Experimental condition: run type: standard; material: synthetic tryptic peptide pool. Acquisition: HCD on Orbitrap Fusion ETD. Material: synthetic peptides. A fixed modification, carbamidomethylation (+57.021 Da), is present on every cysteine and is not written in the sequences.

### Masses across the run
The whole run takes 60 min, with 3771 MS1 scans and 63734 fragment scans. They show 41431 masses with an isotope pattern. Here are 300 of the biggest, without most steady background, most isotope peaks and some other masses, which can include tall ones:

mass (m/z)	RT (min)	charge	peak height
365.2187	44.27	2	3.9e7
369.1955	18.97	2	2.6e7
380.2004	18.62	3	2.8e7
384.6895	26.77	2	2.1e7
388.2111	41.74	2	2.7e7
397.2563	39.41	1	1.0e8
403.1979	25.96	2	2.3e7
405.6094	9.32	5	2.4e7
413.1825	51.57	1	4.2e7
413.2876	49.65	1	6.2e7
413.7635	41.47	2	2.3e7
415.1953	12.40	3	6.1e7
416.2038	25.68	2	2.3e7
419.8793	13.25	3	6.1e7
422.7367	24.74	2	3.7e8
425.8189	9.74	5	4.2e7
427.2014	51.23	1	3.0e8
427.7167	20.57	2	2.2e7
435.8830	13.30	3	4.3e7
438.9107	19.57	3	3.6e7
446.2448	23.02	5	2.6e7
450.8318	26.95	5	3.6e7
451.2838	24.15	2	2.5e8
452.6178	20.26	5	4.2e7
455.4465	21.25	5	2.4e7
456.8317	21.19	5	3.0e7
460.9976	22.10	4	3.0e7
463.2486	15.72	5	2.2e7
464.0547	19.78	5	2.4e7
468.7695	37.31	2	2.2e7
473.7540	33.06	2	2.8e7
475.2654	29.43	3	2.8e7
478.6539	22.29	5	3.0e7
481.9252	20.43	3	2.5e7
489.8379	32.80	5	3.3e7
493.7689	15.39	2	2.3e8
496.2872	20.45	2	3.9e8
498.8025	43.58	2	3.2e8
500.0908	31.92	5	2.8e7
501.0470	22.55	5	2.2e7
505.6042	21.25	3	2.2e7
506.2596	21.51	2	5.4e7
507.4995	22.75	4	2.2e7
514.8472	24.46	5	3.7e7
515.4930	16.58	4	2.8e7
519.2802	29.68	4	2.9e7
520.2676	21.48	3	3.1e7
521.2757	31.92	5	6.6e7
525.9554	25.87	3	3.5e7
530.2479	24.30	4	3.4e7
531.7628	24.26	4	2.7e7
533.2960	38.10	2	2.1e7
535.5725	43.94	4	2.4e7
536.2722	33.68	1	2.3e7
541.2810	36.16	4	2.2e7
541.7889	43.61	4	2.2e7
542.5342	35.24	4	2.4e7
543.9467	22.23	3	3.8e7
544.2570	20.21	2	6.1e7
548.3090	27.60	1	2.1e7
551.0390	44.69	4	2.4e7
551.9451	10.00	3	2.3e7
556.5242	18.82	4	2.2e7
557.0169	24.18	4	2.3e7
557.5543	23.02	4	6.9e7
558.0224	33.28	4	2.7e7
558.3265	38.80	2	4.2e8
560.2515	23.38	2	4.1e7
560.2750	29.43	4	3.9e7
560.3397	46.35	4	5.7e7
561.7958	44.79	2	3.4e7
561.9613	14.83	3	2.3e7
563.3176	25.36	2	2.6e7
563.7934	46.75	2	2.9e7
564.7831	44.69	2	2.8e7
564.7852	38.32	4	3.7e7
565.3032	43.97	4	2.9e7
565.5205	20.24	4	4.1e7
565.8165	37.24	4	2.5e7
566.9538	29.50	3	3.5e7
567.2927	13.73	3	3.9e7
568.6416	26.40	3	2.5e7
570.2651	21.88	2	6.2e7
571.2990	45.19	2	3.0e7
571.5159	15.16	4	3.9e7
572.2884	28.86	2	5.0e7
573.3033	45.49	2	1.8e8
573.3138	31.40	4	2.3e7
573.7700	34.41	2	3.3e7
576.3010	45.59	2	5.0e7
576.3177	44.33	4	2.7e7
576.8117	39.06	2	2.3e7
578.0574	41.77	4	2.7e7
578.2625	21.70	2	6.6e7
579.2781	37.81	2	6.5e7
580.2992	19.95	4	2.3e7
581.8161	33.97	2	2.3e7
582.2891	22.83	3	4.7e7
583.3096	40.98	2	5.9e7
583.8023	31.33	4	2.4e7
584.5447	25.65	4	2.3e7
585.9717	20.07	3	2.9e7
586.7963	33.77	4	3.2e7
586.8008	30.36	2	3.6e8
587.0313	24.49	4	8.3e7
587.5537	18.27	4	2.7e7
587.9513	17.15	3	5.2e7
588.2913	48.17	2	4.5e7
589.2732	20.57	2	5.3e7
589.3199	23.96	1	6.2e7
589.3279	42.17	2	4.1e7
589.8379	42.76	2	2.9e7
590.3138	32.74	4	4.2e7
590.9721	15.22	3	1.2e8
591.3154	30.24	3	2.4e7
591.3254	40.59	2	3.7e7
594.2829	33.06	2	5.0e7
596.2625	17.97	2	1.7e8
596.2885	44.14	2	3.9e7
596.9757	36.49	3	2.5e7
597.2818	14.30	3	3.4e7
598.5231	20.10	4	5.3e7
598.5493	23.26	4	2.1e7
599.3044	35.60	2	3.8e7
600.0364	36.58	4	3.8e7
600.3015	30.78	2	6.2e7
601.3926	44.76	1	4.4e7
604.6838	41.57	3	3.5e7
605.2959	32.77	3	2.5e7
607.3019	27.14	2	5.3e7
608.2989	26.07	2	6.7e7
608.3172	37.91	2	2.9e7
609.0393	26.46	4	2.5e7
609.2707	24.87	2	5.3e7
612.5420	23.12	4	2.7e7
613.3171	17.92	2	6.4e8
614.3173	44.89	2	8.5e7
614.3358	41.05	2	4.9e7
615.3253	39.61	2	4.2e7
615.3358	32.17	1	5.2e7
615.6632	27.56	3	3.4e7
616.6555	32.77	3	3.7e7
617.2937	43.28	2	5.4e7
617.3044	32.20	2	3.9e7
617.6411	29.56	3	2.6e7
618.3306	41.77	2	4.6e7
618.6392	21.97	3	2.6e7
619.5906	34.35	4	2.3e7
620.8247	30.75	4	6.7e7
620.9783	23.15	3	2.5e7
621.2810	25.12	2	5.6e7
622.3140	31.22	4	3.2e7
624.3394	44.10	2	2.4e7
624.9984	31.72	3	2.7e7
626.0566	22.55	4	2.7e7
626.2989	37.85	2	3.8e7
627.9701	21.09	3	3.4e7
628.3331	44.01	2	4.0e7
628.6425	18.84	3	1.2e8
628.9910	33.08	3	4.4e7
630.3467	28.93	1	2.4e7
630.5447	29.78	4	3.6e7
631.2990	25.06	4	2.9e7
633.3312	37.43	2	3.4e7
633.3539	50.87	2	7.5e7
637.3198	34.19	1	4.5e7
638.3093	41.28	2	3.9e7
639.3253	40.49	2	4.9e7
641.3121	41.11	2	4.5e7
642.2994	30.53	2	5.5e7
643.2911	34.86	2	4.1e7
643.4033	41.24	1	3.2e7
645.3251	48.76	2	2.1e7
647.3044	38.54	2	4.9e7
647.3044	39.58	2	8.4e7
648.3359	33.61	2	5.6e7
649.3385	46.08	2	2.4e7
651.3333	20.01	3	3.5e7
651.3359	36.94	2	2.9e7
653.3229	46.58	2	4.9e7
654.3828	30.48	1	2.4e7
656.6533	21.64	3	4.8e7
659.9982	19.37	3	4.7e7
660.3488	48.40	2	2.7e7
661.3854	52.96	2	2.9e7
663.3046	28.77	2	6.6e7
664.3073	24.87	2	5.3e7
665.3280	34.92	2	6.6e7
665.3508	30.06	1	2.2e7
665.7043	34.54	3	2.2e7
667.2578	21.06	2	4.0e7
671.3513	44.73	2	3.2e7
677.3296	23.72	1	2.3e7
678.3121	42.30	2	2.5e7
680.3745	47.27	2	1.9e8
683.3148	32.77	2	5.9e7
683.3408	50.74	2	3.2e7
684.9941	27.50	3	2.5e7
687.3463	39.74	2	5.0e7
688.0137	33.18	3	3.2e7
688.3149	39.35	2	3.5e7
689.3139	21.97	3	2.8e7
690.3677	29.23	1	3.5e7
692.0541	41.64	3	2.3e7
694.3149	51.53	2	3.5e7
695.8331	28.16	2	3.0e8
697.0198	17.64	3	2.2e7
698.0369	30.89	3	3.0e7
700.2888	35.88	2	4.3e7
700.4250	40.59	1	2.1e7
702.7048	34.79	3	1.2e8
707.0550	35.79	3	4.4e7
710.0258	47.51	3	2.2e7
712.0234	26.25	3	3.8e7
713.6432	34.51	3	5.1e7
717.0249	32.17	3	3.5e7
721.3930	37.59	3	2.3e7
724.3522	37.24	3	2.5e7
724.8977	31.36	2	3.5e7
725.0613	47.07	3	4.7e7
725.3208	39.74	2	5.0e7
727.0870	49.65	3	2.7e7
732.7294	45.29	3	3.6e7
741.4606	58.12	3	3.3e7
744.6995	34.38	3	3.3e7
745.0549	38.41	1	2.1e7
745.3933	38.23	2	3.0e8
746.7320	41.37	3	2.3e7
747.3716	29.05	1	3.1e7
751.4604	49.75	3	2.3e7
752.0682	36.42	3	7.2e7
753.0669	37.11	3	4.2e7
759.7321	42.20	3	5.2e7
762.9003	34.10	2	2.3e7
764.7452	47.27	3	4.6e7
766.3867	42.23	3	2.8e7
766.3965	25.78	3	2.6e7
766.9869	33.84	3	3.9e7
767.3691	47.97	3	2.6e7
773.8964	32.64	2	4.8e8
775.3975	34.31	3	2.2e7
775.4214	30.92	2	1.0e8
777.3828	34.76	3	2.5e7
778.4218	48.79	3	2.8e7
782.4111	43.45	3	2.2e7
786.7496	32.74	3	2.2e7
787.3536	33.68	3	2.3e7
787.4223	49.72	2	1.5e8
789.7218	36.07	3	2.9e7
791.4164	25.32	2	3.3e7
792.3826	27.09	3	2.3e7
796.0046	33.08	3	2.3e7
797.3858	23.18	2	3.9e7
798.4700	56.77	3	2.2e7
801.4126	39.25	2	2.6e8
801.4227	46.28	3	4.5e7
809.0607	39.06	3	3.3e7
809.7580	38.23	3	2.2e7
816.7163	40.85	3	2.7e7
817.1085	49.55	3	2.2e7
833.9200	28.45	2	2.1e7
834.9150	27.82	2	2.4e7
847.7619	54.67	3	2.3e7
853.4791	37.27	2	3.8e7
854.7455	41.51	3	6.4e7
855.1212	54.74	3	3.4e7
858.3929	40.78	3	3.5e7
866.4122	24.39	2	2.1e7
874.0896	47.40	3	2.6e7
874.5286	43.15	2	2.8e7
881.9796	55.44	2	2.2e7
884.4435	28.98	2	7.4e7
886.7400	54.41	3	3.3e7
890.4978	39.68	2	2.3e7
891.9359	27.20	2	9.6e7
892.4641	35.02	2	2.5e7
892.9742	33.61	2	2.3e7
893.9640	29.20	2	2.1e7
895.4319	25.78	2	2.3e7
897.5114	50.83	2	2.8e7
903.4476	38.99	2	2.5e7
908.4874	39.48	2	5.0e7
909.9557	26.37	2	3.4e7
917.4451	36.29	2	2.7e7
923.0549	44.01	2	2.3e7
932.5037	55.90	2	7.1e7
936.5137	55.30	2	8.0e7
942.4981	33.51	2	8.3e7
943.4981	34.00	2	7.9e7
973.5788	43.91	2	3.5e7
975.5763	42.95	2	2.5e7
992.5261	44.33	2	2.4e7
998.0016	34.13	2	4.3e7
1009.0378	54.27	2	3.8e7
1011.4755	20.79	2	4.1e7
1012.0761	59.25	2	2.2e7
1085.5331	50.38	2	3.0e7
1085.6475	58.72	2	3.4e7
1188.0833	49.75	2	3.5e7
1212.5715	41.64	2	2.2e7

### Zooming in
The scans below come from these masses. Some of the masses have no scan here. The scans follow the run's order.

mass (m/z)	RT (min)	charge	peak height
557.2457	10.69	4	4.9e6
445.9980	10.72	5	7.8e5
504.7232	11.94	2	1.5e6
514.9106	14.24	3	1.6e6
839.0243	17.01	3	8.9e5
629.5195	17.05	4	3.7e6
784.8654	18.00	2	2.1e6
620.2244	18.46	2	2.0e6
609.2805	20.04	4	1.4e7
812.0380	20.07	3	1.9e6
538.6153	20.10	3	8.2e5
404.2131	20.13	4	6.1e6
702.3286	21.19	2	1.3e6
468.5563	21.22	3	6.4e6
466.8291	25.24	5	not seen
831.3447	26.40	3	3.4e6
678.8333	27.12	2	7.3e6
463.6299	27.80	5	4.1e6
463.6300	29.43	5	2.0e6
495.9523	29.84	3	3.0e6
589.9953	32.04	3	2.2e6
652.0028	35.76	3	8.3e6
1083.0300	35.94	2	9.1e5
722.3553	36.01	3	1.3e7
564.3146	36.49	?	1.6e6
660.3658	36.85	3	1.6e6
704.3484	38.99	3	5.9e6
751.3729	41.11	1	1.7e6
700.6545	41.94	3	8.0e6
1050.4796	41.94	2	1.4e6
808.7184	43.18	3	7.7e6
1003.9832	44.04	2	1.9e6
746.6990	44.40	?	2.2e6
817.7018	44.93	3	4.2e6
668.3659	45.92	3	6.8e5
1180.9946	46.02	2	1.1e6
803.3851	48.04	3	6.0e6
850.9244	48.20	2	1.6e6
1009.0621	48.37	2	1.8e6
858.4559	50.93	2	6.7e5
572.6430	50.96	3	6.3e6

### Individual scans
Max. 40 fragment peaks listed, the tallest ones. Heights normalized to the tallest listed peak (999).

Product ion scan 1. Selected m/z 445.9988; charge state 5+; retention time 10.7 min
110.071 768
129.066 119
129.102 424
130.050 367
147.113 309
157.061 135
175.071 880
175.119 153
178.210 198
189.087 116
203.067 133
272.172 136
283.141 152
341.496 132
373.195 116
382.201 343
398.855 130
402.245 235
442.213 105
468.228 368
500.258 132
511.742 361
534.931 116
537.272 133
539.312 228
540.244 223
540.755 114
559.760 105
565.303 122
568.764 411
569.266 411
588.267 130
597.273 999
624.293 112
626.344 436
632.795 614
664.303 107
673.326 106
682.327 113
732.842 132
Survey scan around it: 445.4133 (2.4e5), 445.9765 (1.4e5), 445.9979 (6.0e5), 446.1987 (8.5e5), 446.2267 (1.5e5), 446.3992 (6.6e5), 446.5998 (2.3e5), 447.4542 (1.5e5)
Top hit: DSSTM(+15.99)SHTVAGGGSGDHSHQVR
ID confidence: 0.99
Peak labels: 597.273 y12 2+, 175.071 a2, 110.071 immonium H, 632.795 y13 2+, 626.344 y5, 568.764 y11 2+, 569.266 y11 2+ M+1, 468.228 y8 2+, 511.742 y9 2+, 382.201 y6 2+, 402.245 y3, 539.312 y4, 175.119 y1, 203.067 b2, 732.842 y15 2+, 341.496 y9 3+, 588.267 y12-H2O 2+, 129.066 internal AG, 189.087 internal ST, 373.195 y6-H2O 2+, 682.327 y14 2+, 673.326 y14-H2O 2+, 559.760 y11-H2O 2+

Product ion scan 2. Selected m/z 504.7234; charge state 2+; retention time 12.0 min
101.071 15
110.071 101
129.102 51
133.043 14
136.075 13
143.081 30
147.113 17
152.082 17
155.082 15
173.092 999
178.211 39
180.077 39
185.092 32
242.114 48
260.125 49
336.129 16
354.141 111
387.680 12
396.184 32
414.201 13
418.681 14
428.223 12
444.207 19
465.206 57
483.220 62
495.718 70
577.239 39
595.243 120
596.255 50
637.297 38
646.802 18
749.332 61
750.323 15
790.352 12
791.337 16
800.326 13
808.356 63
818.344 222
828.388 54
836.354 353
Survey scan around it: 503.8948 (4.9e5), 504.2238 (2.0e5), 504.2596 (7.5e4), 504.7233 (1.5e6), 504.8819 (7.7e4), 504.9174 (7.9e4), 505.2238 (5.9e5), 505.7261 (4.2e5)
Top hit: DTHPGSPGSPG
ID confidence: 0.90
Peak labels: 173.092 y2, 836.354 b9, 818.344 b9-H2O, 595.243 b6, 354.141 b3, 110.071 immonium H, 495.718 precursor-H2O 2+, 808.356 a9, 483.220 y6-H2O, 596.255 b6 M+1, 260.125 y3, 242.114 y3-H2O, 577.239 b6-H2O, 637.297 y8-H2O, 396.184 y5-H2O, 185.092 internal SP, 336.129 b3-H2O, 155.082 y2-H2O, 418.681 b9 2+, 414.201 y5, 387.680 y9-H2O 2+

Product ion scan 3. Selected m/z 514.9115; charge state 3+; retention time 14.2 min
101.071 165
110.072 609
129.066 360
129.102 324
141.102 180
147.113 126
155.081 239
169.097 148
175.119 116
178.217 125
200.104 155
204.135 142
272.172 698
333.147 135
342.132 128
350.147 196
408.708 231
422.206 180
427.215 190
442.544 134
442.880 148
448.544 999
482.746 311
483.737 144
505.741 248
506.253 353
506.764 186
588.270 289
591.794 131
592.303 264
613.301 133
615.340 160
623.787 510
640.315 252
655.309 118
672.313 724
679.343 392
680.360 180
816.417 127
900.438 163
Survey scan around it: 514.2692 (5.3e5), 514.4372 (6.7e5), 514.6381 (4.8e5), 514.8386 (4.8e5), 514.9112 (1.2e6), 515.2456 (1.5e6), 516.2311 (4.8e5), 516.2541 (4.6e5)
Top hit: GAAPAGCAAHSAVAM(+15.99)GK
ID confidence: 0.99
Peak labels: 448.544 y14 3+, 672.313 y14 2+, 110.072 immonium H, 623.787 y13 2+, 679.343 y7, 129.066 b2, 129.102 y1-H2O, 588.270 y12 2+, 640.315 y14-CH4SO 2+, 408.708 y8 2+, 141.102 internal AP-CO, 422.206 y4, 101.071 a2, 615.340 y7-CH4SO, 200.104 b3, 169.097 internal AP, 204.135 y2, 591.794 y13-CH4SO 2+, 147.113 y1

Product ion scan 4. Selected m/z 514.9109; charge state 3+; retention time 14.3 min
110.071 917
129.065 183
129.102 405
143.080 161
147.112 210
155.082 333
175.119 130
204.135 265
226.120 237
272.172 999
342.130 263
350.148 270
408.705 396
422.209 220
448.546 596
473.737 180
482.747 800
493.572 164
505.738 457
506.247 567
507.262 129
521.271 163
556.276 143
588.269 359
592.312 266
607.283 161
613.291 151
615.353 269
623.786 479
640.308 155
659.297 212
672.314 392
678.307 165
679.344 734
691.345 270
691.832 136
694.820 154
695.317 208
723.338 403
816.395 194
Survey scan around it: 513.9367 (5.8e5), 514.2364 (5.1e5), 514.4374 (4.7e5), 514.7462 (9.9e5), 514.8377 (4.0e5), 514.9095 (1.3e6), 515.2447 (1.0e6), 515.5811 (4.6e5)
The same precursor as scan 3 and at about the same time. The peaks in common include that scan's y2, y4, y7, y8 2+, y12 2+, y13 2+, y14 2+ and y14 3+.
Top hit: GAAPAGCAAHSAVAM(+15.99)GK
ID confidence: 0.99
Peak labels: 110.071 immonium H, 679.344 y7, 448.546 y14 3+, 623.786 y13 2+, 129.102 y1-H2O, 408.705 y8 2+, 672.314 y14 2+, 588.269 y12 2+, 615.353 y7-CH4SO, 592.312 y6, 204.135 y2, 226.120 internal PAG, 422.209 y4, 147.112 y1, 816.395 y8, 129.065 b2, 493.572 precursor-CH4SO 3+, 521.271 y5, 640.308 y14-CH4SO 2+, 556.276 y12-CH4SO 2+

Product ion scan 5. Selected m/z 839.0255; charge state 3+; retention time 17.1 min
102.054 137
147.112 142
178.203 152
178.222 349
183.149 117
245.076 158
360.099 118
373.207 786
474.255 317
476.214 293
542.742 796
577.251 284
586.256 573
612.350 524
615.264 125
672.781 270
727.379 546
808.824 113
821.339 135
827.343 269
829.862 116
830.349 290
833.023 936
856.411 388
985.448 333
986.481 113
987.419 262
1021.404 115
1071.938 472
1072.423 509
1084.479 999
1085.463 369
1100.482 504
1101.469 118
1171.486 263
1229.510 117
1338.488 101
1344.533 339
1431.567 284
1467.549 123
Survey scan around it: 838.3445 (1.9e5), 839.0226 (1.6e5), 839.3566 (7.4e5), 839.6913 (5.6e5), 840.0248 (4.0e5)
Top hit: RPSTAVDEEDEDSPSECHTPEK
ID confidence: 0.99
Peak labels: 1084.479 y9, 833.023 precursor-H2O 3+, 542.742 y9 2+, 373.207 y3, 586.256 y10 2+, 727.379 b7, 612.350 b6, 1072.423 b19 2+ M+1, 1100.482 b10, 1071.938 b19 2+, 856.411 b8, 1344.533 b12, 985.448 b9, 474.255 y4, 830.349 y14 2+, 577.251 y10-H2O 2+, 1431.567 b13, 672.781 b12 2+, 1171.486 y10, 987.419 y8, 245.076 internal DE, 147.112 y1, 102.054 immonium E, 821.339 y14-H2O 2+, 615.264 b11 2+, 360.099 internal DED, 1101.469 b10 M+1, 1229.510 b11, 1021.404 b18 2+

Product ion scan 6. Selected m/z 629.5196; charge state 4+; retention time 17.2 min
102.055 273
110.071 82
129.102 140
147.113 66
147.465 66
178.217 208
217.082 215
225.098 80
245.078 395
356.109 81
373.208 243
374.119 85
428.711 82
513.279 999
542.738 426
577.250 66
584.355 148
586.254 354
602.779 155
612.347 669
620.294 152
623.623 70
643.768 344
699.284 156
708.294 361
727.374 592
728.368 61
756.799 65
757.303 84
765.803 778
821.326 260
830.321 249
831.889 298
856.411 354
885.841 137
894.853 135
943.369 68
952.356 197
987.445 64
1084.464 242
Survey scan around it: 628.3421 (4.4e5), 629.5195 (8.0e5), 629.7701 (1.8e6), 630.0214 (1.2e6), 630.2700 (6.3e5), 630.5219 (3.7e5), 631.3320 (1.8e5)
The same neutral mass as scan 5, at another charge and at about the same time. Shared peaks include scan 5's b6, b7, b8, y1, y3, y9, y9 2+ and y10 2+.
Top hit: RPSTAVDEEDEDSPSECHTPEK
ID confidence: 0.99
Peak labels: 513.279 b5, 765.803 y13 2+, 612.347 b6, 727.374 b7, 542.738 y9 2+, 245.078 internal DE, 708.294 y12 2+, 586.254 y10 2+, 856.411 b8, 643.768 y11 2+, 102.055 immonium E, 821.326 y14-H2O 2+, 830.321 y14 2+, 373.208 y3, 1084.464 y9, 217.082 internal SE, 952.356 y16 2+, 699.284 y12-H2O 2+, 584.355 a6, 129.102 y1-H2O, 885.841 y15-H2O 2+, 894.853 y15 2+, 374.119 internal DEE, 757.303 y13-NH3 2+, 428.711 b8 2+, 110.071 immonium H, 356.109 internal DEE-H2O, 943.369 y16-H2O 2+, 577.250 y10-H2O 2+, 147.113 y1, 756.799 y13-H2O 2+, 728.368 b7 M+1

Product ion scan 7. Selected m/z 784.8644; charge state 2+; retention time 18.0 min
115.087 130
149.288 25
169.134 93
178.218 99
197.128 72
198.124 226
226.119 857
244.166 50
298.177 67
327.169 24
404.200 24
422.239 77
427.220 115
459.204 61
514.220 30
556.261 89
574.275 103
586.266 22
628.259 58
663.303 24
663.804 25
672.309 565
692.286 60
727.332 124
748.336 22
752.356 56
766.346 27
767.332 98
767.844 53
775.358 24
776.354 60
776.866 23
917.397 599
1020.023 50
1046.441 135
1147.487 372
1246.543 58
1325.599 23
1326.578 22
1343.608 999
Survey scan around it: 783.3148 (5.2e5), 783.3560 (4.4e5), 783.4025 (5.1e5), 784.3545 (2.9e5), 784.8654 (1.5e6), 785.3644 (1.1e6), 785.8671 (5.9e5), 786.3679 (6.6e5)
Top hit: PQPVTEPQQCCPK
ID confidence: 0.99
Peak labels: 1343.608 y11, 226.119 b2, 917.397 y7, 672.309 y11 2+, 1147.487 y9, 198.124 a2, 1046.441 y8, 727.332 y12-H2O 2+, 427.220 internal PVTE, 169.134 internal PV-CO, 422.239 b4, 197.128 internal PV, 298.177 internal PVT, 459.204 y7 2+, 692.286 y5, 776.354 precursor-NH3 2+, 244.166 y2, 663.804 y11-H2O 2+ M+1, 663.303 y11-H2O 2+, 404.200 y3, 776.866 precursor-NH3 2+ M+1, 1326.578 y11-NH3

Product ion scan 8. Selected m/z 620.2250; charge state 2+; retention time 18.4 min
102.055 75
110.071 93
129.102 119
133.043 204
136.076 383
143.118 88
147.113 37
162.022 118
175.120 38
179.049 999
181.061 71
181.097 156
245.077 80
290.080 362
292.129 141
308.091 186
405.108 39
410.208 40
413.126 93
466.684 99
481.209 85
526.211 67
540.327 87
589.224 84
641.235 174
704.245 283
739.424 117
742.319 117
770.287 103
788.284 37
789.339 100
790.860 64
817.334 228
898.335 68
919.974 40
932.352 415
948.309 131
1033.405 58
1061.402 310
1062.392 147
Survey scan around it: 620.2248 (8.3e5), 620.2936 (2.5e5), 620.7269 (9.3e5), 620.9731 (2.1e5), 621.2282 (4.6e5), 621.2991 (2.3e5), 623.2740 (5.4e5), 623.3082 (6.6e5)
Top hit: YQCHDIDEC
ID confidence: 0.99
Peak labels: 179.049 y1, 932.352 b7, 136.076 immonium Y, 290.080 y2-H2O, 1061.402 b8, 704.245 b5, 817.334 b6, 133.043 immonium C(cam), 308.091 y2, 1062.392 b8 M+1, 292.129 b2, 948.309 y7, 770.287 y6-H2O, 789.339 a6, 466.684 b7 2+, 413.126 internal CHD, 110.071 immonium H, 481.209 internal HDID, 589.224 b4, 245.077 internal DE, 102.055 immonium E, 526.211 internal CHDI, 1033.405 a8, 405.108 y3-H2O, 788.284 y6

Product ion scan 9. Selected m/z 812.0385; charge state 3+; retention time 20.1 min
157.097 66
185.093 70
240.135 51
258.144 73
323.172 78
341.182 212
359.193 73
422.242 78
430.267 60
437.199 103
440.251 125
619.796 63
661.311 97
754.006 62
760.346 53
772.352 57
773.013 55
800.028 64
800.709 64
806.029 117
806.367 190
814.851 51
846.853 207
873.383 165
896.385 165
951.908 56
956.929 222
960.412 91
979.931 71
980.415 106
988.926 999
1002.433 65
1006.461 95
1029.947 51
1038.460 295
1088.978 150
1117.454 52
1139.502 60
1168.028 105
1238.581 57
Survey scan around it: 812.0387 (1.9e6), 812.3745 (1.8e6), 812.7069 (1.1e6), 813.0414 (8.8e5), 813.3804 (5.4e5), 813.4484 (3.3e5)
Top hit: VGTTVGQVCATDKDEPDTM(+15.99)HTR
ID confidence: 0.99
Peak labels: 988.926 y17 2+, 1038.460 y18 2+, 956.929 y17-CH4SO 2+, 341.182 b4-H2O, 846.853 y14 2+, 806.367 precursor-NH3 3+, 873.383 y7, 896.385 y15 2+, 1088.978 y19 2+, 440.251 b5-H2O, 806.029 precursor-H2O 3+, 980.415 y17-NH3 2+, 1168.028 y21 2+, 437.199 y7 2+, 661.311 y5, 1006.461 y18-CH4SO 2+, 960.412 y16 2+, 258.144 b3, 359.193 b4, 979.931 y17-H2O 2+, 157.097 b2, 1002.433 y8, 1139.502 y20 2+, 772.352 b15-H2O 2+, 951.908 y16-NH3 2+, 1117.454 y9, 1029.947 y18-NH3 2+, 240.135 b3-H2O, 814.851 y14-CH4SO 2+

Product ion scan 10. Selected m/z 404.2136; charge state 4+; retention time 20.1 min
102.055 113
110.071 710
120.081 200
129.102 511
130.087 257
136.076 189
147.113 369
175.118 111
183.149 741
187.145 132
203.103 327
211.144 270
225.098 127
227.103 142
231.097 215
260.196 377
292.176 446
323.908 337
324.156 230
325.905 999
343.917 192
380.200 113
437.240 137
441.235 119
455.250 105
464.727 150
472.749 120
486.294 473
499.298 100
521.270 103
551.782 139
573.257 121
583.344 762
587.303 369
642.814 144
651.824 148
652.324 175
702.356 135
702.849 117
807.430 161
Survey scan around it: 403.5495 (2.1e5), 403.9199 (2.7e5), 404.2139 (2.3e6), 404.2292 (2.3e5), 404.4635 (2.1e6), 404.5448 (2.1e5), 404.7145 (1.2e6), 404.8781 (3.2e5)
Top hit: PLTEASAHSHPPEIK
ID confidence: 0.99
Peak labels: 583.344 y5, 183.149 a2, 110.071 immonium H, 129.102 y1-H2O, 486.294 y4, 292.176 y5 2+, 260.196 y2, 587.303 y11 2+, 147.113 y1, 203.103 internal TE-CO, 211.144 b2, 130.087 y1-NH3, 324.156 internal PPE, 231.097 internal TE, 652.324 b7-H2O, 651.824 y12 2+, 642.814 y12-H2O 2+, 227.103 internal PE, 551.782 y10 2+, 437.240 internal PPEI, 225.098 internal HS, 472.749 y8 2+, 441.235 b4, 102.055 immonium E

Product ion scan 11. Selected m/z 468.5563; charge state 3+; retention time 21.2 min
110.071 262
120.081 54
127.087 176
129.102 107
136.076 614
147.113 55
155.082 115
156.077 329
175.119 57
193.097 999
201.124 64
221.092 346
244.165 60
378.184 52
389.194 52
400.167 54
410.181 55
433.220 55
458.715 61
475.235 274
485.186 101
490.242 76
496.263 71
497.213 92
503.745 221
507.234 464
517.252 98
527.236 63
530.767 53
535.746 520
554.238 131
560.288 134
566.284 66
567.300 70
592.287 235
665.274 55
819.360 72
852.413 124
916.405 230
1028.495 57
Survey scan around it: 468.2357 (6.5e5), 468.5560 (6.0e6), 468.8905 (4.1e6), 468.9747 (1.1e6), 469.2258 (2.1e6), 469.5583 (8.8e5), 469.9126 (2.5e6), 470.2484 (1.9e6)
Top hit: GYLGPPHQGPPM(+15.99)H
ID confidence: 0.99
Peak labels: 193.097 a2, 136.076 immonium Y, 535.746 y10 2+, 507.234 y9 2+, 221.092 b2, 156.077 y1, 475.235 y9-CH4SO 2+, 110.071 immonium H, 592.287 y11 2+, 916.405 y8, 503.745 y10-CH4SO 2+, 127.087 internal GP-CO, 560.288 y11-CH4SO 2+, 554.238 y5, 852.413 y8-CH4SO, 155.082 internal GP, 517.252 internal PPHQG, 497.213 y4, 490.242 y5-CH4SO, 819.360 y7, 527.236 y10-NH3 2+, 665.274 y6-NH3, 410.181 y7 2+, 433.220 y4-CH4SO, 400.167 y3, 378.184 y7-CH4SO 2+, 389.194 internal GPPH

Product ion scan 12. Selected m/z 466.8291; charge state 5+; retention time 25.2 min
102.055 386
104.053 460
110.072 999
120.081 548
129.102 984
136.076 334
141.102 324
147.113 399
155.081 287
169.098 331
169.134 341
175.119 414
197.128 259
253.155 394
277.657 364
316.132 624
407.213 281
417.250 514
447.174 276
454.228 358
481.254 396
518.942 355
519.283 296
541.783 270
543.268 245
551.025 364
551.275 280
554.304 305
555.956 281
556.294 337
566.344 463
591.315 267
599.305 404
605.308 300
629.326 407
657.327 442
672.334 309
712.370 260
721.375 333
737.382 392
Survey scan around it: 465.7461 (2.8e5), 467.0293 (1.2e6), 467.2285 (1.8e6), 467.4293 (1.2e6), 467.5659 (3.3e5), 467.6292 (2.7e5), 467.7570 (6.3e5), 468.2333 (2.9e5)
Top hit: PAM(+15.99)MAEELKKEQDTSAHLER
ID confidence: 0.90
Also possible: PAMM(+15.99)AEELKKEQDTSAHLER (0.10)
The site of the modification is ambiguous.
Peak labels (best match): 110.072 immonium H, 316.132 b3, 417.250 y3, 104.053 immonium M, 657.327 y11 2+, 175.119 y1, 481.254 y12 3+, 102.055 immonium E, 277.657 y4 2+, 518.942 y13 3+, 721.375 y12 2+, 169.098 b2, 141.102 a2, 672.334 y17 3+, 554.304 y4, 519.283 y13 3+ M+1, 407.213 y7 2+, 447.174 b4, 712.370 y6

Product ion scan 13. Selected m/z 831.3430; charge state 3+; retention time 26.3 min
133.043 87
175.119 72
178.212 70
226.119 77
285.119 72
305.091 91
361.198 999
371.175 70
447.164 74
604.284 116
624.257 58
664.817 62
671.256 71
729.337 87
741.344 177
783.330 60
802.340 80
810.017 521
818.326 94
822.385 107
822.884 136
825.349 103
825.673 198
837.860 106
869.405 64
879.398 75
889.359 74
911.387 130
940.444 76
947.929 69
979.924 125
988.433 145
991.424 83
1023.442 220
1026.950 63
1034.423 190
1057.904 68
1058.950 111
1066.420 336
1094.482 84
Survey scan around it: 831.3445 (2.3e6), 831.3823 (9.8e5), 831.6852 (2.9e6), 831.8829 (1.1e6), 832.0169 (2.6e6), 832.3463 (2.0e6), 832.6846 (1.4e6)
Top hit: SGCAASHFAVQECM(+15.99)AQHQDWR
ID confidence: 0.90
Peak labels: 361.198 y2, 810.017 precursor-CH4SO 3+, 1066.420 b19 2+, 1023.442 y16 2+, 825.673 precursor-NH3 3+, 741.344 y5, 988.433 b10, 911.387 y14 2+, 979.924 y15 2+, 604.284 y4, 1058.950 y17 2+, 837.860 y13 2+, 825.349 precursor-H2O 3+, 818.326 b8, 305.091 b3, 133.043 immonium C(cam), 1094.482 y18 2+, 802.340 y12 2+, 940.444 y7, 879.398 y14-CH4SO 2+, 889.359 b9, 447.164 b5, 175.119 y1, 671.256 b7, 371.175 y5 2+, 947.929 y15-CH4SO 2+, 1057.904 b19-NH3 2+, 869.405 y6, 1026.950 y17-CH4SO 2+, 783.330 y19 3+, 624.257 y9 2+

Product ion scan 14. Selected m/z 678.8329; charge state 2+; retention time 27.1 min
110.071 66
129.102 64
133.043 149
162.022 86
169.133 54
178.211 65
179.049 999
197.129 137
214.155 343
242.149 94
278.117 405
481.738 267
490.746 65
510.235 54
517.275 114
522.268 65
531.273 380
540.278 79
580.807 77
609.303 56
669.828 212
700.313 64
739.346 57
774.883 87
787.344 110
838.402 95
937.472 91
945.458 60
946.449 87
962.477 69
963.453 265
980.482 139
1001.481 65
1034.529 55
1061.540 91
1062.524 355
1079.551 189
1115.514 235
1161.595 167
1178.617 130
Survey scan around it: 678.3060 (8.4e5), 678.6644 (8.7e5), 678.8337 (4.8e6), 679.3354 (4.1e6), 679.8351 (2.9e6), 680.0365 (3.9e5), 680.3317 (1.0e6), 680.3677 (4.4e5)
Top hit: QINTLSHGEVVC
ID confidence: 0.99
Peak labels: 179.049 y1, 278.117 y2, 531.273 b10-H2O 2+, 1062.524 b10-NH3, 214.155 a2, 481.738 b9-H2O 2+, 963.453 b9-NH3, 1115.514 y10, 669.828 precursor-H2O 2+, 1079.551 b10, 1161.595 b11-NH3, 133.043 immonium C(cam), 980.482 b9, 1178.617 b11, 787.344 y7, 242.149 b2, 1061.540 b10-H2O, 540.278 b10 2+, 580.807 b11-H2O 2+, 962.477 b9-H2O, 110.071 immonium H, 490.746 b9 2+, 1001.481 y9, 700.313 y6

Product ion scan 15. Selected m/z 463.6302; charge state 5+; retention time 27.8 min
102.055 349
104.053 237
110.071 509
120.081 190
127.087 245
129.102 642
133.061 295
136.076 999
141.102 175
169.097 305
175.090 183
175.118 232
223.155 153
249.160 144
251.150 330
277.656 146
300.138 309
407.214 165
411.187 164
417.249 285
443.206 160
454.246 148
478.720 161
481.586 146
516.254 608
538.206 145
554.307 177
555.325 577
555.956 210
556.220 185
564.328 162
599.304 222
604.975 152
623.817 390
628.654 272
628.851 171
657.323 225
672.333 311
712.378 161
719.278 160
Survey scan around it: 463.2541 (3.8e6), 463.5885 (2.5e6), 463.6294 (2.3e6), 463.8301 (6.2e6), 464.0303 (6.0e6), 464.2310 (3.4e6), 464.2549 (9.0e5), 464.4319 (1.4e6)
Relative to scan 12, this peptide measures about 15.99 Da lighter. Shared peaks include scan 12's y1, y3, y4, y4 2+, y6, y7 2+, y11 2+ and y17 3+. Shifted by that mass: scan 12's b3 to 300.138.
Top hit: PAMMAEELKKEQDTSAHLER
ID confidence: 0.99
Peak labels: 110.071 immonium H, 102.055 immonium E, 672.333 y17 3+, 300.138 b3, 169.097 b2, 417.249 y3, 628.654 y16 3+, 104.053 immonium M, 175.118 y1, 657.323 y11 2+, 554.307 y4, 141.102 a2, 407.214 y7 2+, 712.378 y6, 604.975 y15 3+, 277.656 y4 2+

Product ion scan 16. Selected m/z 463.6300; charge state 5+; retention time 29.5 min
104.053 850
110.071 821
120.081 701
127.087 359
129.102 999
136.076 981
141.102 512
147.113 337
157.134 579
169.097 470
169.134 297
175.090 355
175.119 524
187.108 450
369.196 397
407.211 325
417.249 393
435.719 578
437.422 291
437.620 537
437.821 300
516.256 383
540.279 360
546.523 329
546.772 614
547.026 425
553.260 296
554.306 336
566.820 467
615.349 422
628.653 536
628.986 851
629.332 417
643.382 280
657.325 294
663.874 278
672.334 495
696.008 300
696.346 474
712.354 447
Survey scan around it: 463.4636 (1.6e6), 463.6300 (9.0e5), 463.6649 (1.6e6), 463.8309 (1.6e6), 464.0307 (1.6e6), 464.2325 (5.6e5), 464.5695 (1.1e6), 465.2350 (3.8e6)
Same precursor as scan 15, but 2 min later. The peaks in common include that scan's b2, y1, y3, y4, y7 2+, y11 2+, y16 3+ and y17 3+.
Top hit: PAMMAEELKKEQDTSAHLER
ID confidence: 0.90
Peak labels: 628.986 y16 3+ M+1, 104.053 immonium M, 110.071 immonium H, 628.653 y16 3+, 175.119 y1, 141.102 a2, 672.334 y17 3+, 169.097 b2, 417.249 y3, 554.306 y4, 407.211 y7 2+, 657.325 y11 2+

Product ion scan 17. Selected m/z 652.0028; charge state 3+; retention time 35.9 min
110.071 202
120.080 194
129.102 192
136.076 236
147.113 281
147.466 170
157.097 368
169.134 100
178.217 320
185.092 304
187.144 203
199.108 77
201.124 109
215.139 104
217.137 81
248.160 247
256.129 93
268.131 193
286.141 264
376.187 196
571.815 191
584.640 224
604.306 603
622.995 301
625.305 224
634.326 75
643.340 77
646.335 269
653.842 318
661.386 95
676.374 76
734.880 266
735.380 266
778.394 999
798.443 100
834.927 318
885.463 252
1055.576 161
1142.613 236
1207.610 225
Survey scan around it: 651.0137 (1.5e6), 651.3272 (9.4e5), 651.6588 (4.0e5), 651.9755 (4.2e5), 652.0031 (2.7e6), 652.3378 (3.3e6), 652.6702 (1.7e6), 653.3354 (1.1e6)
Top hit: SPTLSYYSSGLHNISVTK
ID confidence: 0.99
Peak labels: 778.394 y14 2+, 157.097 a2, 834.927 y15 2+, 185.092 b2, 622.995 y17 3+, 147.113 y1, 646.335 precursor-NH3 3+, 734.880 y13 2+, 735.380 y13 2+ M+1, 286.141 b3, 885.463 y16 2+, 248.160 y2, 136.076 immonium Y, 1142.613 y11, 187.144 internal TL-CO, 110.071 immonium H, 268.131 b3-H2O, 129.102 y1-H2O, 571.815 y11 2+, 1055.576 y10, 201.124 internal LS, 215.139 internal TL, 798.443 y7, 661.386 y6, 199.108 internal PT

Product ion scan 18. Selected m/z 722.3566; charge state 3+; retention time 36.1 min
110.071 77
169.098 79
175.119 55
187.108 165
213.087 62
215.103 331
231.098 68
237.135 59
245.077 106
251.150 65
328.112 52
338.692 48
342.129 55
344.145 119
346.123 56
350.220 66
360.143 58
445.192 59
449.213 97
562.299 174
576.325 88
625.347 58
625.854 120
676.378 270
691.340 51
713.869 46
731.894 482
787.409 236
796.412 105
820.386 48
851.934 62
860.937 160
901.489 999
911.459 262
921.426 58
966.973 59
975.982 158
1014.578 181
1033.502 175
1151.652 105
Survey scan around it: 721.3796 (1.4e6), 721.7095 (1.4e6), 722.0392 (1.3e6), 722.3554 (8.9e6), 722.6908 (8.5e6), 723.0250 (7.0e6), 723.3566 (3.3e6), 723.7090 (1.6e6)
Top hit: VDETEEPDVHLPQPYAVAR
ID confidence: 0.99
Peak labels: 901.489 y8, 731.894 y13 2+, 215.103 b2, 676.378 y6, 911.459 y16 2+, 787.409 y7-NH3, 1014.578 y9, 1033.502 y18 2+, 562.299 y5-NH3, 187.108 a2, 860.937 y15 2+, 975.982 y17 2+, 625.854 y11 2+, 344.145 b3, 245.077 internal DE, 796.412 y14 2+, 449.213 internal PDVH, 576.325 y10 2+, 110.071 immonium H, 231.098 internal ET, 350.220 internal VHL, 251.150 internal HL, 851.934 y15-H2O 2+, 213.087 internal PD, 445.192 b4, 237.135 internal VH, 966.973 y17-H2O 2+, 360.143 internal ETE, 346.123 internal DET, 342.129 internal EPD, 175.119 y1, 328.112 internal DET-H2O, 338.692 y6 2+

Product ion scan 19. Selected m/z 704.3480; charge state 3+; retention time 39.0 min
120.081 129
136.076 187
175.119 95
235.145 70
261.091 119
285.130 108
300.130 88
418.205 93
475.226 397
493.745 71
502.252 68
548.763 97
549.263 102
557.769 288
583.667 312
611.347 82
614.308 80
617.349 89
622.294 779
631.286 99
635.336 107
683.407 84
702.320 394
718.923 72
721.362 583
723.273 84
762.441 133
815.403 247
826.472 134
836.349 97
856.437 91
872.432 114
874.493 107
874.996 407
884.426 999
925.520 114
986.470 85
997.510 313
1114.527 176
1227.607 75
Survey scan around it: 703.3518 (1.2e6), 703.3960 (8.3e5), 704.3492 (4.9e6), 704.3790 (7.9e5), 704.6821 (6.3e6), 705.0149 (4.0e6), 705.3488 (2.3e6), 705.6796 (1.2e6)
Top hit: FHTSSAAIGNQLYVFGGGER
ID confidence: 0.99
Peak labels: 884.426 y8, 622.294 y6, 721.362 y7, 475.226 y5, 702.320 b7, 997.510 y9, 557.769 b11 2+, 815.403 b8, 136.076 immonium Y, 1114.527 b11, 120.081 immonium F, 872.432 b9, 549.263 b11-H2O 2+ M+1, 631.286 b6, 548.763 b11-H2O 2+, 175.119 y1, 418.205 y4, 300.130 internal GNQ, 986.470 b10, 614.308 b12 2+, 1227.607 b12

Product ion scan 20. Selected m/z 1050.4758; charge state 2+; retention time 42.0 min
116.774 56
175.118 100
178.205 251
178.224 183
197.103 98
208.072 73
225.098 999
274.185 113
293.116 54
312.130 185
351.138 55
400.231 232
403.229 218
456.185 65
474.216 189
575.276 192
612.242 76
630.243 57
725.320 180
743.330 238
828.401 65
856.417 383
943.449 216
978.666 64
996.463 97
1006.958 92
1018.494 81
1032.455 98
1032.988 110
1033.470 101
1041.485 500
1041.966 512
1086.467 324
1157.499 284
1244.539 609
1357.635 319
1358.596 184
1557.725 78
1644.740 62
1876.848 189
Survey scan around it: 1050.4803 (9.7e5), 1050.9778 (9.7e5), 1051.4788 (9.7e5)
Top hit: HSGSSSSLLSAGCFFGDEVR
ID confidence: 0.99
Peak labels: 225.098 b2, 1244.539 y11, 1041.966 precursor-NH3 2+, 1041.485 precursor-H2O 2+, 856.417 b9, 1086.467 y9, 1357.635 y12, 1157.499 y10, 743.330 b8, 403.229 y3, 943.449 b10, 575.276 y5, 725.320 b8-H2O, 274.185 y2, 175.118 y1, 197.103 a2, 996.463 b11-H2O, 1557.725 y14, 612.242 b7-H2O, 456.185 b5, 1644.740 y15, 630.243 b7, 351.138 b4-H2O

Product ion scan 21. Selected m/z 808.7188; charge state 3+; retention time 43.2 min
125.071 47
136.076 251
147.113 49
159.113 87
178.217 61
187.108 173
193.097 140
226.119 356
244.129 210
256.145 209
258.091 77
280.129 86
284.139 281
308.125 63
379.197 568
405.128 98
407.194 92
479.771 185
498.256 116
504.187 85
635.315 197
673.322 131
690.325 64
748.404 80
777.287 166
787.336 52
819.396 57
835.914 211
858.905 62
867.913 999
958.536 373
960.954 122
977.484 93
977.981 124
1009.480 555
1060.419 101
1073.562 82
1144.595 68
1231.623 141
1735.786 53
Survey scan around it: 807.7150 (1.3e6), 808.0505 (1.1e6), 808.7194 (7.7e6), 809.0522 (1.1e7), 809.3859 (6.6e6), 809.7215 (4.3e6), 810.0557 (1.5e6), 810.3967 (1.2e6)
Top hit: GYPWWPCM(+15.99)VSADPLLHSYTK
ID confidence: 0.90
Peak labels: 867.913 y15 2+, 958.536 y8, 284.139 internal PW, 136.076 immonium Y, 835.914 y15-CH4SO 2+, 256.145 internal PW-CO, 635.315 y5, 479.771 y8 2+, 187.108 internal VS, 1231.623 y11, 193.097 a2, 960.954 y16 2+, 498.256 y4, 405.128 internal PCM(+15.99), 159.113 internal VS-CO, 504.187 internal PCM(+15.99)V, 1073.562 y9, 748.404 y6, 258.091 internal PC, 1144.595 y10, 858.905 y15-H2O 2+, 819.396 y14 2+, 147.113 y1

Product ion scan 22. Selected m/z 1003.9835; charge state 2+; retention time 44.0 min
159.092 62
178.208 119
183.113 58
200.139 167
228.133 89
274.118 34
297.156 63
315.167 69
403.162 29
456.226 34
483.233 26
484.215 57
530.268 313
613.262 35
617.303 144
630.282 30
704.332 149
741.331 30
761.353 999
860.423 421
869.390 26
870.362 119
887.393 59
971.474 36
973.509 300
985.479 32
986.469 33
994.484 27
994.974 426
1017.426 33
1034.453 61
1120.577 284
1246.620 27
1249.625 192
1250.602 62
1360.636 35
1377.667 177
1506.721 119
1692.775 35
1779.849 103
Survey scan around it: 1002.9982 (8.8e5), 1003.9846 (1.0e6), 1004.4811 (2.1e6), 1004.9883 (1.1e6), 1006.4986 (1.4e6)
Top hit: QVSWEQEFLVGSSPGGSGR
ID confidence: 0.99
Peak labels: 761.353 y9, 994.974 precursor-H2O 2+, 860.423 y10, 530.268 y6, 973.509 y11, 1120.577 y12, 1249.625 y13, 1377.667 y14, 200.139 a2, 704.332 y8, 617.303 y7, 870.362 b7-NH3, 1506.721 y15, 1779.849 y17, 228.133 b2, 315.167 b3, 297.156 b3-H2O, 159.092 immonium W, 1034.453 b8, 887.393 b7, 484.215 b4-NH3, 1360.636 y14-NH3, 1692.775 y16, 613.262 b5-NH3, 274.118 internal SW, 1017.426 b8-NH3, 630.282 b5, 741.331 b6-NH3, 403.162 internal SWE, 1246.620 b10, 869.390 b7-H2O, 483.233 b4-H2O

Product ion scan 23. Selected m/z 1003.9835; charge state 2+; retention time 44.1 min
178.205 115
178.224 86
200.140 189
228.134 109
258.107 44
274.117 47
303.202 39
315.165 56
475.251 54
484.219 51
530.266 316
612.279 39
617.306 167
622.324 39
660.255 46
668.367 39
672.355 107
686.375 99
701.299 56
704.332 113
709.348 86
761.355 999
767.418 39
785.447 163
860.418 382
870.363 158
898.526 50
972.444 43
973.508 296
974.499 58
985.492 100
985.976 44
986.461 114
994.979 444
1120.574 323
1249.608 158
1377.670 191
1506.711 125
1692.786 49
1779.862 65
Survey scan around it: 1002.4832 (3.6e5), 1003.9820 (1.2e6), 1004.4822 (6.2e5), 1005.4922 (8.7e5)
The same precursor as scan 22 and at about the same time. Shared peaks include scan 22's y9, y10, y11, y12, y13, y14, y15 and y16.
Top hit: QVSWEQEFLVGSSPGGSGR
ID confidence: 0.99
Peak labels: 761.355 y9, 994.979 precursor-H2O 2+, 860.418 y10, 1120.574 y12, 530.266 y6, 973.508 y11, 1377.670 y14, 200.140 a2, 617.306 y7, 870.363 b7-NH3, 1249.608 y13, 1506.711 y15, 704.332 y8, 228.134 b2, 974.499 y11 M+1, 315.165 b3, 484.219 b4-NH3, 1692.786 y16, 274.117 internal SW, 258.107 internal EQ, 612.279 b5-H2O

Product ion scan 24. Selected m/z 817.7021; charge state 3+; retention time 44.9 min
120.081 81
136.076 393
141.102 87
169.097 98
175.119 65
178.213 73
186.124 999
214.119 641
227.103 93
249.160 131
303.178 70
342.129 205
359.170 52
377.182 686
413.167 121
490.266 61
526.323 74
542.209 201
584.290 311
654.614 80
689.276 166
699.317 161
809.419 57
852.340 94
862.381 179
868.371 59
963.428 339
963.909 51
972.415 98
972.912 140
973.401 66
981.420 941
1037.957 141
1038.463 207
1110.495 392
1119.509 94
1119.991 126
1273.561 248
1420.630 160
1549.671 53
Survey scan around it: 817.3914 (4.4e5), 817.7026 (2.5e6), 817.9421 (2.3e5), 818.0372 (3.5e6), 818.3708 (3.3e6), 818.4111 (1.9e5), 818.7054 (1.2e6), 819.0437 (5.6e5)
Top hit: NVYLPEDAEFYFTYDGSHQR
ID confidence: 0.99
Peak labels: 186.124 a2, 981.420 y16 2+, 377.182 b3, 214.119 b2, 136.076 immonium Y, 1110.495 y9, 963.428 y8, 584.290 y5, 1273.561 y10, 1038.463 y17 2+ M+1, 342.129 internal PED, 542.209 internal PEDAE, 862.381 y7, 689.276 internal PEDAEF, 699.317 y6, 1420.630 y11, 1037.957 y17 2+, 972.912 y16-NH3 2+, 413.167 internal PEDA, 972.415 y16-H2O 2+, 227.103 internal PE, 120.081 immonium F, 303.178 y2, 973.401 y16-NH3 2+ M+1, 175.119 y1, 490.266 b4, 868.371 y14 2+, 1549.671 y12, 359.170 b3-H2O

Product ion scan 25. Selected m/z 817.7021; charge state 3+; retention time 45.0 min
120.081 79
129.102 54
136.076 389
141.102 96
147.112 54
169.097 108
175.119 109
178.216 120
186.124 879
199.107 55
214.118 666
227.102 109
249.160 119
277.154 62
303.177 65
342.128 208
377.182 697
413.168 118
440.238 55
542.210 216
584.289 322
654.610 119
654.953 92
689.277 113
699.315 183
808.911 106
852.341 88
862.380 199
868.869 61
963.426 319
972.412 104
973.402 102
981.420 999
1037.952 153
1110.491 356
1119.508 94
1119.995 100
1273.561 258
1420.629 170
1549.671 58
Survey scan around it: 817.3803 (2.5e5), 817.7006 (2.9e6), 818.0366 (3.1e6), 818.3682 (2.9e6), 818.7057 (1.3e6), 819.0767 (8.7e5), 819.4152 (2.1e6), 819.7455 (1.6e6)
The same precursor as scan 24 and at about the same time. The peaks in common include scan 24's y7, y8, y9, y10, y11, y12, y16 2+ and y17 2+.
Top hit: NVYLPEDAEFYFTYDGSHQR
ID confidence: 0.99
Peak labels: 981.420 y16 2+, 186.124 a2, 377.182 b3, 214.118 b2, 136.076 immonium Y, 1110.491 y9, 584.289 y5, 963.426 y8, 1273.561 y10, 542.210 internal PEDAE, 342.128 internal PED, 862.380 y7, 699.315 y6, 1420.629 y11, 1037.952 y17 2+, 249.160 internal YL-CO, 413.168 internal PEDA, 689.277 internal PEDAEF, 227.102 internal PE, 175.119 y1, 972.412 y16-H2O 2+, 120.081 immonium F, 303.177 y2, 277.154 internal YL, 1549.671 y12, 199.107 internal PE-CO, 440.238 y3

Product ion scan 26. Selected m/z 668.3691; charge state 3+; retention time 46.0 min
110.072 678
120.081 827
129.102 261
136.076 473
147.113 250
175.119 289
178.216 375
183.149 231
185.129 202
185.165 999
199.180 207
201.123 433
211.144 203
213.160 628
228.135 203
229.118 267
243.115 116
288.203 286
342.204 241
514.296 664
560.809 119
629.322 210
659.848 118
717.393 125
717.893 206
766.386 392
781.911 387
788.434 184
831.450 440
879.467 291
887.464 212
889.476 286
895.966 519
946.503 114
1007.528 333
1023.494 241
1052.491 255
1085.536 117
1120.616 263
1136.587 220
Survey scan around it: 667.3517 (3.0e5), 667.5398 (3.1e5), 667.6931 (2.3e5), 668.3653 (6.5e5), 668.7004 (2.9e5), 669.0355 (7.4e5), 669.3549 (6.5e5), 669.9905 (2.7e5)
Top hit: IVEVEEALIQIHDPELR
ID confidence: 0.99
Peak labels: 185.165 a2, 110.072 immonium H, 514.296 y4, 213.160 b2, 895.966 y15 2+, 831.450 y14 2+, 201.123 internal VE-CO, 766.386 y6, 781.911 y13 2+, 1007.528 y8, 879.467 y7, 175.119 y1, 288.203 y2, 229.118 internal VE, 1120.616 y9, 342.204 b3, 887.464 y15-NH3 2+, 629.322 y5, 717.893 y12 2+ M+1, 185.129 internal AL, 717.393 y12 2+, 560.809 y9 2+

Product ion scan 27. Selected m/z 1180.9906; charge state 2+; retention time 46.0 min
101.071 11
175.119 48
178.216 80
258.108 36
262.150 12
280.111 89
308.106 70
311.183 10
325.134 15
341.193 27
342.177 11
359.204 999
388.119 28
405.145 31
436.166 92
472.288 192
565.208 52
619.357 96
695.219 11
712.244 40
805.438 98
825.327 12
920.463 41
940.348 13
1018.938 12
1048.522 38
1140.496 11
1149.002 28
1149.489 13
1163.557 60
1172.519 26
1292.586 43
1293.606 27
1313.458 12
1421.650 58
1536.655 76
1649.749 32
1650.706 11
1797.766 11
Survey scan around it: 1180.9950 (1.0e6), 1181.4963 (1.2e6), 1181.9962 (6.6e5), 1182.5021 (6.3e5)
Top hit: CFQEM(+15.99)LDEEDQDWFIPSR
ID confidence: 0.99
Peak labels: 359.204 y3, 472.288 y4, 805.438 y6, 619.357 y5, 436.166 b3, 280.111 a2, 1536.655 y12, 308.106 b2, 1163.557 y9, 1421.650 y11, 565.208 b4, 175.119 y1, 1292.586 y10, 920.463 y7, 712.244 b5, 1048.522 y8, 258.108 internal QE, 1649.749 y13, 405.145 internal QEM(+15.99), 1149.002 precursor-CH4SO 2+, 341.193 y3-H2O, 1293.606 y10 M+1, 1149.489 precursor-CH4SO 2+ M+1, 940.348 b7, 825.327 b6, 262.150 y2, 1018.938 y16-NH3 2+, 1313.458 b10, 342.177 y3-NH3, 695.219 b5-NH3, 101.071 immonium Q

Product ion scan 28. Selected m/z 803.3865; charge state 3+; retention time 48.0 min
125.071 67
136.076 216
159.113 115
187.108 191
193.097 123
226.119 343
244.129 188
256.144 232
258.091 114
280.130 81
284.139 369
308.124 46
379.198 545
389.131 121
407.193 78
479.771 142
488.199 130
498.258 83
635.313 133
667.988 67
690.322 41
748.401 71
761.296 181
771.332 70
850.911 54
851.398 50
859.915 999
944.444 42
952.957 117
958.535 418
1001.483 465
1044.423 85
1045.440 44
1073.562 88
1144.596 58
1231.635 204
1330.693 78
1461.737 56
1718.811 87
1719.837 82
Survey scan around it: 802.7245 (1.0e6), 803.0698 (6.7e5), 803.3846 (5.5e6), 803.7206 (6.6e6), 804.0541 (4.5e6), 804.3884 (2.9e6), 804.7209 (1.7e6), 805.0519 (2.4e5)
Relative to scan 21, the neutral mass is about 16.00 Da lighter. The peaks in common include scan 21's y4, y5, y6, y8, y8 2+, y9, y10 and y11. Moved by the same mass, divided by the ion's charge: that scan's y15 2+ to 859.915, y16 2+ to 952.957.
Top hit: GYPWWPCMVSADPLLHSYTK
ID confidence: 0.90
Peak labels: 859.915 y15 2+, 958.535 y8, 284.139 internal PW, 256.144 internal PW-CO, 136.076 immonium Y, 1231.635 y11, 187.108 internal VS, 479.771 y8 2+, 635.313 y5, 488.199 internal PCMV, 193.097 a2, 389.131 internal PCM, 952.957 y16 2+, 159.113 internal VS-CO, 258.091 internal PC, 1073.562 y9, 1718.811 y15, 498.258 y4, 1719.837 y15 M+1, 1330.693 y12, 748.401 y6, 1144.596 y10, 1461.737 y13, 850.911 y15-H2O 2+, 851.398 y15-NH3 2+, 944.444 y16-NH3 2+

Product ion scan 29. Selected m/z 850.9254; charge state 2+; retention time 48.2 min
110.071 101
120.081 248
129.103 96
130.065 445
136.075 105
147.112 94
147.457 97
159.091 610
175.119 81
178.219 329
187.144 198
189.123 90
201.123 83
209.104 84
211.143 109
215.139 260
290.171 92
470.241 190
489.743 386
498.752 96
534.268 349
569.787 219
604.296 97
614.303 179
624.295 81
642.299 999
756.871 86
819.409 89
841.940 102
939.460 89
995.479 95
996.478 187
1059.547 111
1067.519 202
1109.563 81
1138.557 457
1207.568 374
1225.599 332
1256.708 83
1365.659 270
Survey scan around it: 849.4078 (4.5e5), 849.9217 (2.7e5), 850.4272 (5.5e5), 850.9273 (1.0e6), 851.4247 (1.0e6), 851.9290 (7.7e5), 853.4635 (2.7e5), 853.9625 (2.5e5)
Top hit: HASAAGFPLSGAASWTLG
ID confidence: 0.99
Peak labels: 642.299 b7, 159.091 immonium W, 1138.557 b13, 489.743 b11-H2O 2+, 1207.568 b14-H2O, 534.268 b12 2+, 1225.599 b14, 215.139 internal TL, 120.081 immonium F, 569.787 b13 2+, 1067.519 b12, 187.144 internal TL-CO, 470.241 b10 2+, 996.478 b11, 614.303 a7, 1059.547 y11, 211.143 internal PL, 110.071 immonium H, 604.296 b14-H2O 2+, 498.752 b11 2+, 290.171 y3, 189.123 y2, 939.460 b10, 756.871 b16 2+, 209.104 b2, 201.123 internal LS, 624.295 b7-H2O

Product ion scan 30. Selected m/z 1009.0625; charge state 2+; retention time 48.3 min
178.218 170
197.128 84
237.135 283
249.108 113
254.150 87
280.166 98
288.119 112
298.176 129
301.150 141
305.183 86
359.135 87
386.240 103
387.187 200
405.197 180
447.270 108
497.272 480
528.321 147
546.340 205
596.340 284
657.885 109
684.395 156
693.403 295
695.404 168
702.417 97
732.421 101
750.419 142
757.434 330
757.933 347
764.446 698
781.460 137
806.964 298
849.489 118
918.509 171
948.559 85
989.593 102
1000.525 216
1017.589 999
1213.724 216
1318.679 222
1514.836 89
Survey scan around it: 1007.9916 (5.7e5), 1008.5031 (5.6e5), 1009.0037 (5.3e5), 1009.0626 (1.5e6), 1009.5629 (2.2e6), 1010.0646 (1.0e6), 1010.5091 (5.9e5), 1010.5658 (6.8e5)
Top hit: VHPLVFAPGVPVTAQVVGTE
ID confidence: 0.99
Peak labels: 1017.589 b10, 764.446 b7, 497.272 internal PVTAQ, 757.933 b15 2+ M+1, 757.434 b15 2+, 806.964 b16 2+, 693.403 b6, 596.340 internal PVTAQV, 237.135 b2, 1000.525 y10, 1213.724 b12, 546.340 b5, 387.187 y4-H2O, 405.197 y4, 918.509 b9, 684.395 b14-H2O 2+, 528.321 b5-H2O, 301.150 internal TAQ, 298.176 internal PVT, 249.108 y2, 288.119 y3-H2O, 657.885 b13 2+, 447.270 b4, 989.593 a10, 280.166 internal PVT-H2O, 254.150 internal PGV, 197.128 internal VP

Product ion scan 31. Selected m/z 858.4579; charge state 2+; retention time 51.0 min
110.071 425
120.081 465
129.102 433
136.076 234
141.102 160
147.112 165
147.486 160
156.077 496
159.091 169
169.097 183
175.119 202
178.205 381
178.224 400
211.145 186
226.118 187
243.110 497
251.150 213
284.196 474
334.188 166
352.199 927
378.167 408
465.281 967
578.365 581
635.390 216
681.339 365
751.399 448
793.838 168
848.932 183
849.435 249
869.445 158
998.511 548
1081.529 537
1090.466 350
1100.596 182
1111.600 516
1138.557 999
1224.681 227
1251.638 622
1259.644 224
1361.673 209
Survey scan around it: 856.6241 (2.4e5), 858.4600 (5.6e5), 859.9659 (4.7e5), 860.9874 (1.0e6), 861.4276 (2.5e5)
Top hit: LTHLLGPDWLLDVSH
ID confidence: 0.99
Peak labels: 1138.557 y10, 465.281 b4, 352.199 b3, 1251.638 y11, 578.365 b5, 1081.529 y9, 243.110 y2, 156.077 y1, 284.196 internal LLG, 751.399 y13 2+, 110.071 immonium H, 635.390 b6, 251.150 internal HL, 159.091 immonium W, 334.188 b3-H2O, 869.445 y7

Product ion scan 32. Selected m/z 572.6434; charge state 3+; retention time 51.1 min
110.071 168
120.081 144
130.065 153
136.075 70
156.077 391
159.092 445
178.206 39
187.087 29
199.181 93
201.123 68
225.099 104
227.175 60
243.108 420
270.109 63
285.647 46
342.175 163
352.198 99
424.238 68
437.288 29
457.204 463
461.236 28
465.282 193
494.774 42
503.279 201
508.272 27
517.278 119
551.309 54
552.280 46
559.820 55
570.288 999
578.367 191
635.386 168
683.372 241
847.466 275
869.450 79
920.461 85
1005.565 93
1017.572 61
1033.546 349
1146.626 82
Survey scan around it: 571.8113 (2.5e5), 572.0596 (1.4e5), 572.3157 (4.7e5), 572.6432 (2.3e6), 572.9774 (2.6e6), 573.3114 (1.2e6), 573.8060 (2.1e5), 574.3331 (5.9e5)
Same neutral mass as scan 31, in a different charge state and at about the same time. Recurring here: that scan's b3, b4, b5, b6, y1, y2 and y7.
Top hit: LTHLLGPDWLLDVSH
ID confidence: 0.99
Peak labels: 570.288 y5, 457.204 y4, 159.092 immonium W, 243.108 y2, 156.077 y1, 1033.546 b9, 847.466 b8, 683.372 y6, 465.282 b4, 578.367 b5, 110.071 immonium H, 635.386 b6, 342.175 y3, 517.278 b9 2+, 225.099 y2-H2O, 352.198 b3, 199.181 internal LL-CO, 1146.626 b10, 869.450 y7, 424.238 b8 2+, 270.109 internal GPD, 227.175 internal LL, 285.647 y5 2+, 552.280 y5-H2O, 437.288 a4, 508.272 b9-H2O 2+

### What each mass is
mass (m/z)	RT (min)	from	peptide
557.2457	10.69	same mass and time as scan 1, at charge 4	DSSTM(+15.99)SHTVAGGGSGDHSHQVR
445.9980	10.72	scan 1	DSSTM(+15.99)SHTVAGGGSGDHSHQVR
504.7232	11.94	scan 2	DTHPGSPGSPG
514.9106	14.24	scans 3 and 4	GAAPAGCAAHSAVAM(+15.99)GK
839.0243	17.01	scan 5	RPSTAVDEEDEDSPSECHTPEK
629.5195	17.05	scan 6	RPSTAVDEEDEDSPSECHTPEK
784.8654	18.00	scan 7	PQPVTEPQQCCPK
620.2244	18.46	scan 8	YQCHDIDEC
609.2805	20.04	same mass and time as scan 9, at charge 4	VGTTVGQVCATDKDEPDTM(+15.99)HTR
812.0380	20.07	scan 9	VGTTVGQVCATDKDEPDTM(+15.99)HTR
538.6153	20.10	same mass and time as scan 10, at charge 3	PLTEASAHSHPPEIK
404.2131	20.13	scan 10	PLTEASAHSHPPEIK
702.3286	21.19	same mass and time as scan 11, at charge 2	GYLGPPHQGPPM(+15.99)H
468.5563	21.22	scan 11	GYLGPPHQGPPM(+15.99)H
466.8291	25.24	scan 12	PAM(+15.99)MAEELKKEQDTSAHLER (site uncertain)
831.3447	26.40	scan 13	SGCAASHFAVQECM(+15.99)AQHQDWR
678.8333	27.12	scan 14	QINTLSHGEVVC
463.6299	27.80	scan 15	PAMMAEELKKEQDTSAHLER
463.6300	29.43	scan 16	PAMMAEELKKEQDTSAHLER
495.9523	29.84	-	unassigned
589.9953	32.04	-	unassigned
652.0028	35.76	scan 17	SPTLSYYSSGLHNISVTK
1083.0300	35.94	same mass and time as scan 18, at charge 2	VDETEEPDVHLPQPYAVAR
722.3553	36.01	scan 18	VDETEEPDVHLPQPYAVAR
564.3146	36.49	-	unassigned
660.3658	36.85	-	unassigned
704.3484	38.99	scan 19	FHTSSAAIGNQLYVFGGGER
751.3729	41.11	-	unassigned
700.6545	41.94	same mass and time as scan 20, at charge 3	HSGSSSSLLSAGCFFGDEVR
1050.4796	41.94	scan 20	HSGSSSSLLSAGCFFGDEVR
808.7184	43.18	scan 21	GYPWWPCM(+15.99)VSADPLLHSYTK
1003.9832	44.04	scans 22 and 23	QVSWEQEFLVGSSPGGSGR
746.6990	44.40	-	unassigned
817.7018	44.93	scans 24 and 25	NVYLPEDAEFYFTYDGSHQR
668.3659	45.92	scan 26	IVEVEEALIQIHDPELR
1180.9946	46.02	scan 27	CFQEM(+15.99)LDEEDQDWFIPSR
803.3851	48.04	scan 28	GYPWWPCMVSADPLLHSYTK
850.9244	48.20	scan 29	HASAAGFPLSGAASWTLG
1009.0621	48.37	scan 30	VHPLVFAPGVPVTAQVVGTE
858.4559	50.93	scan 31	LTHLLGPDWLLDVSH
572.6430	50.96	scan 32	LTHLLGPDWLLDVSH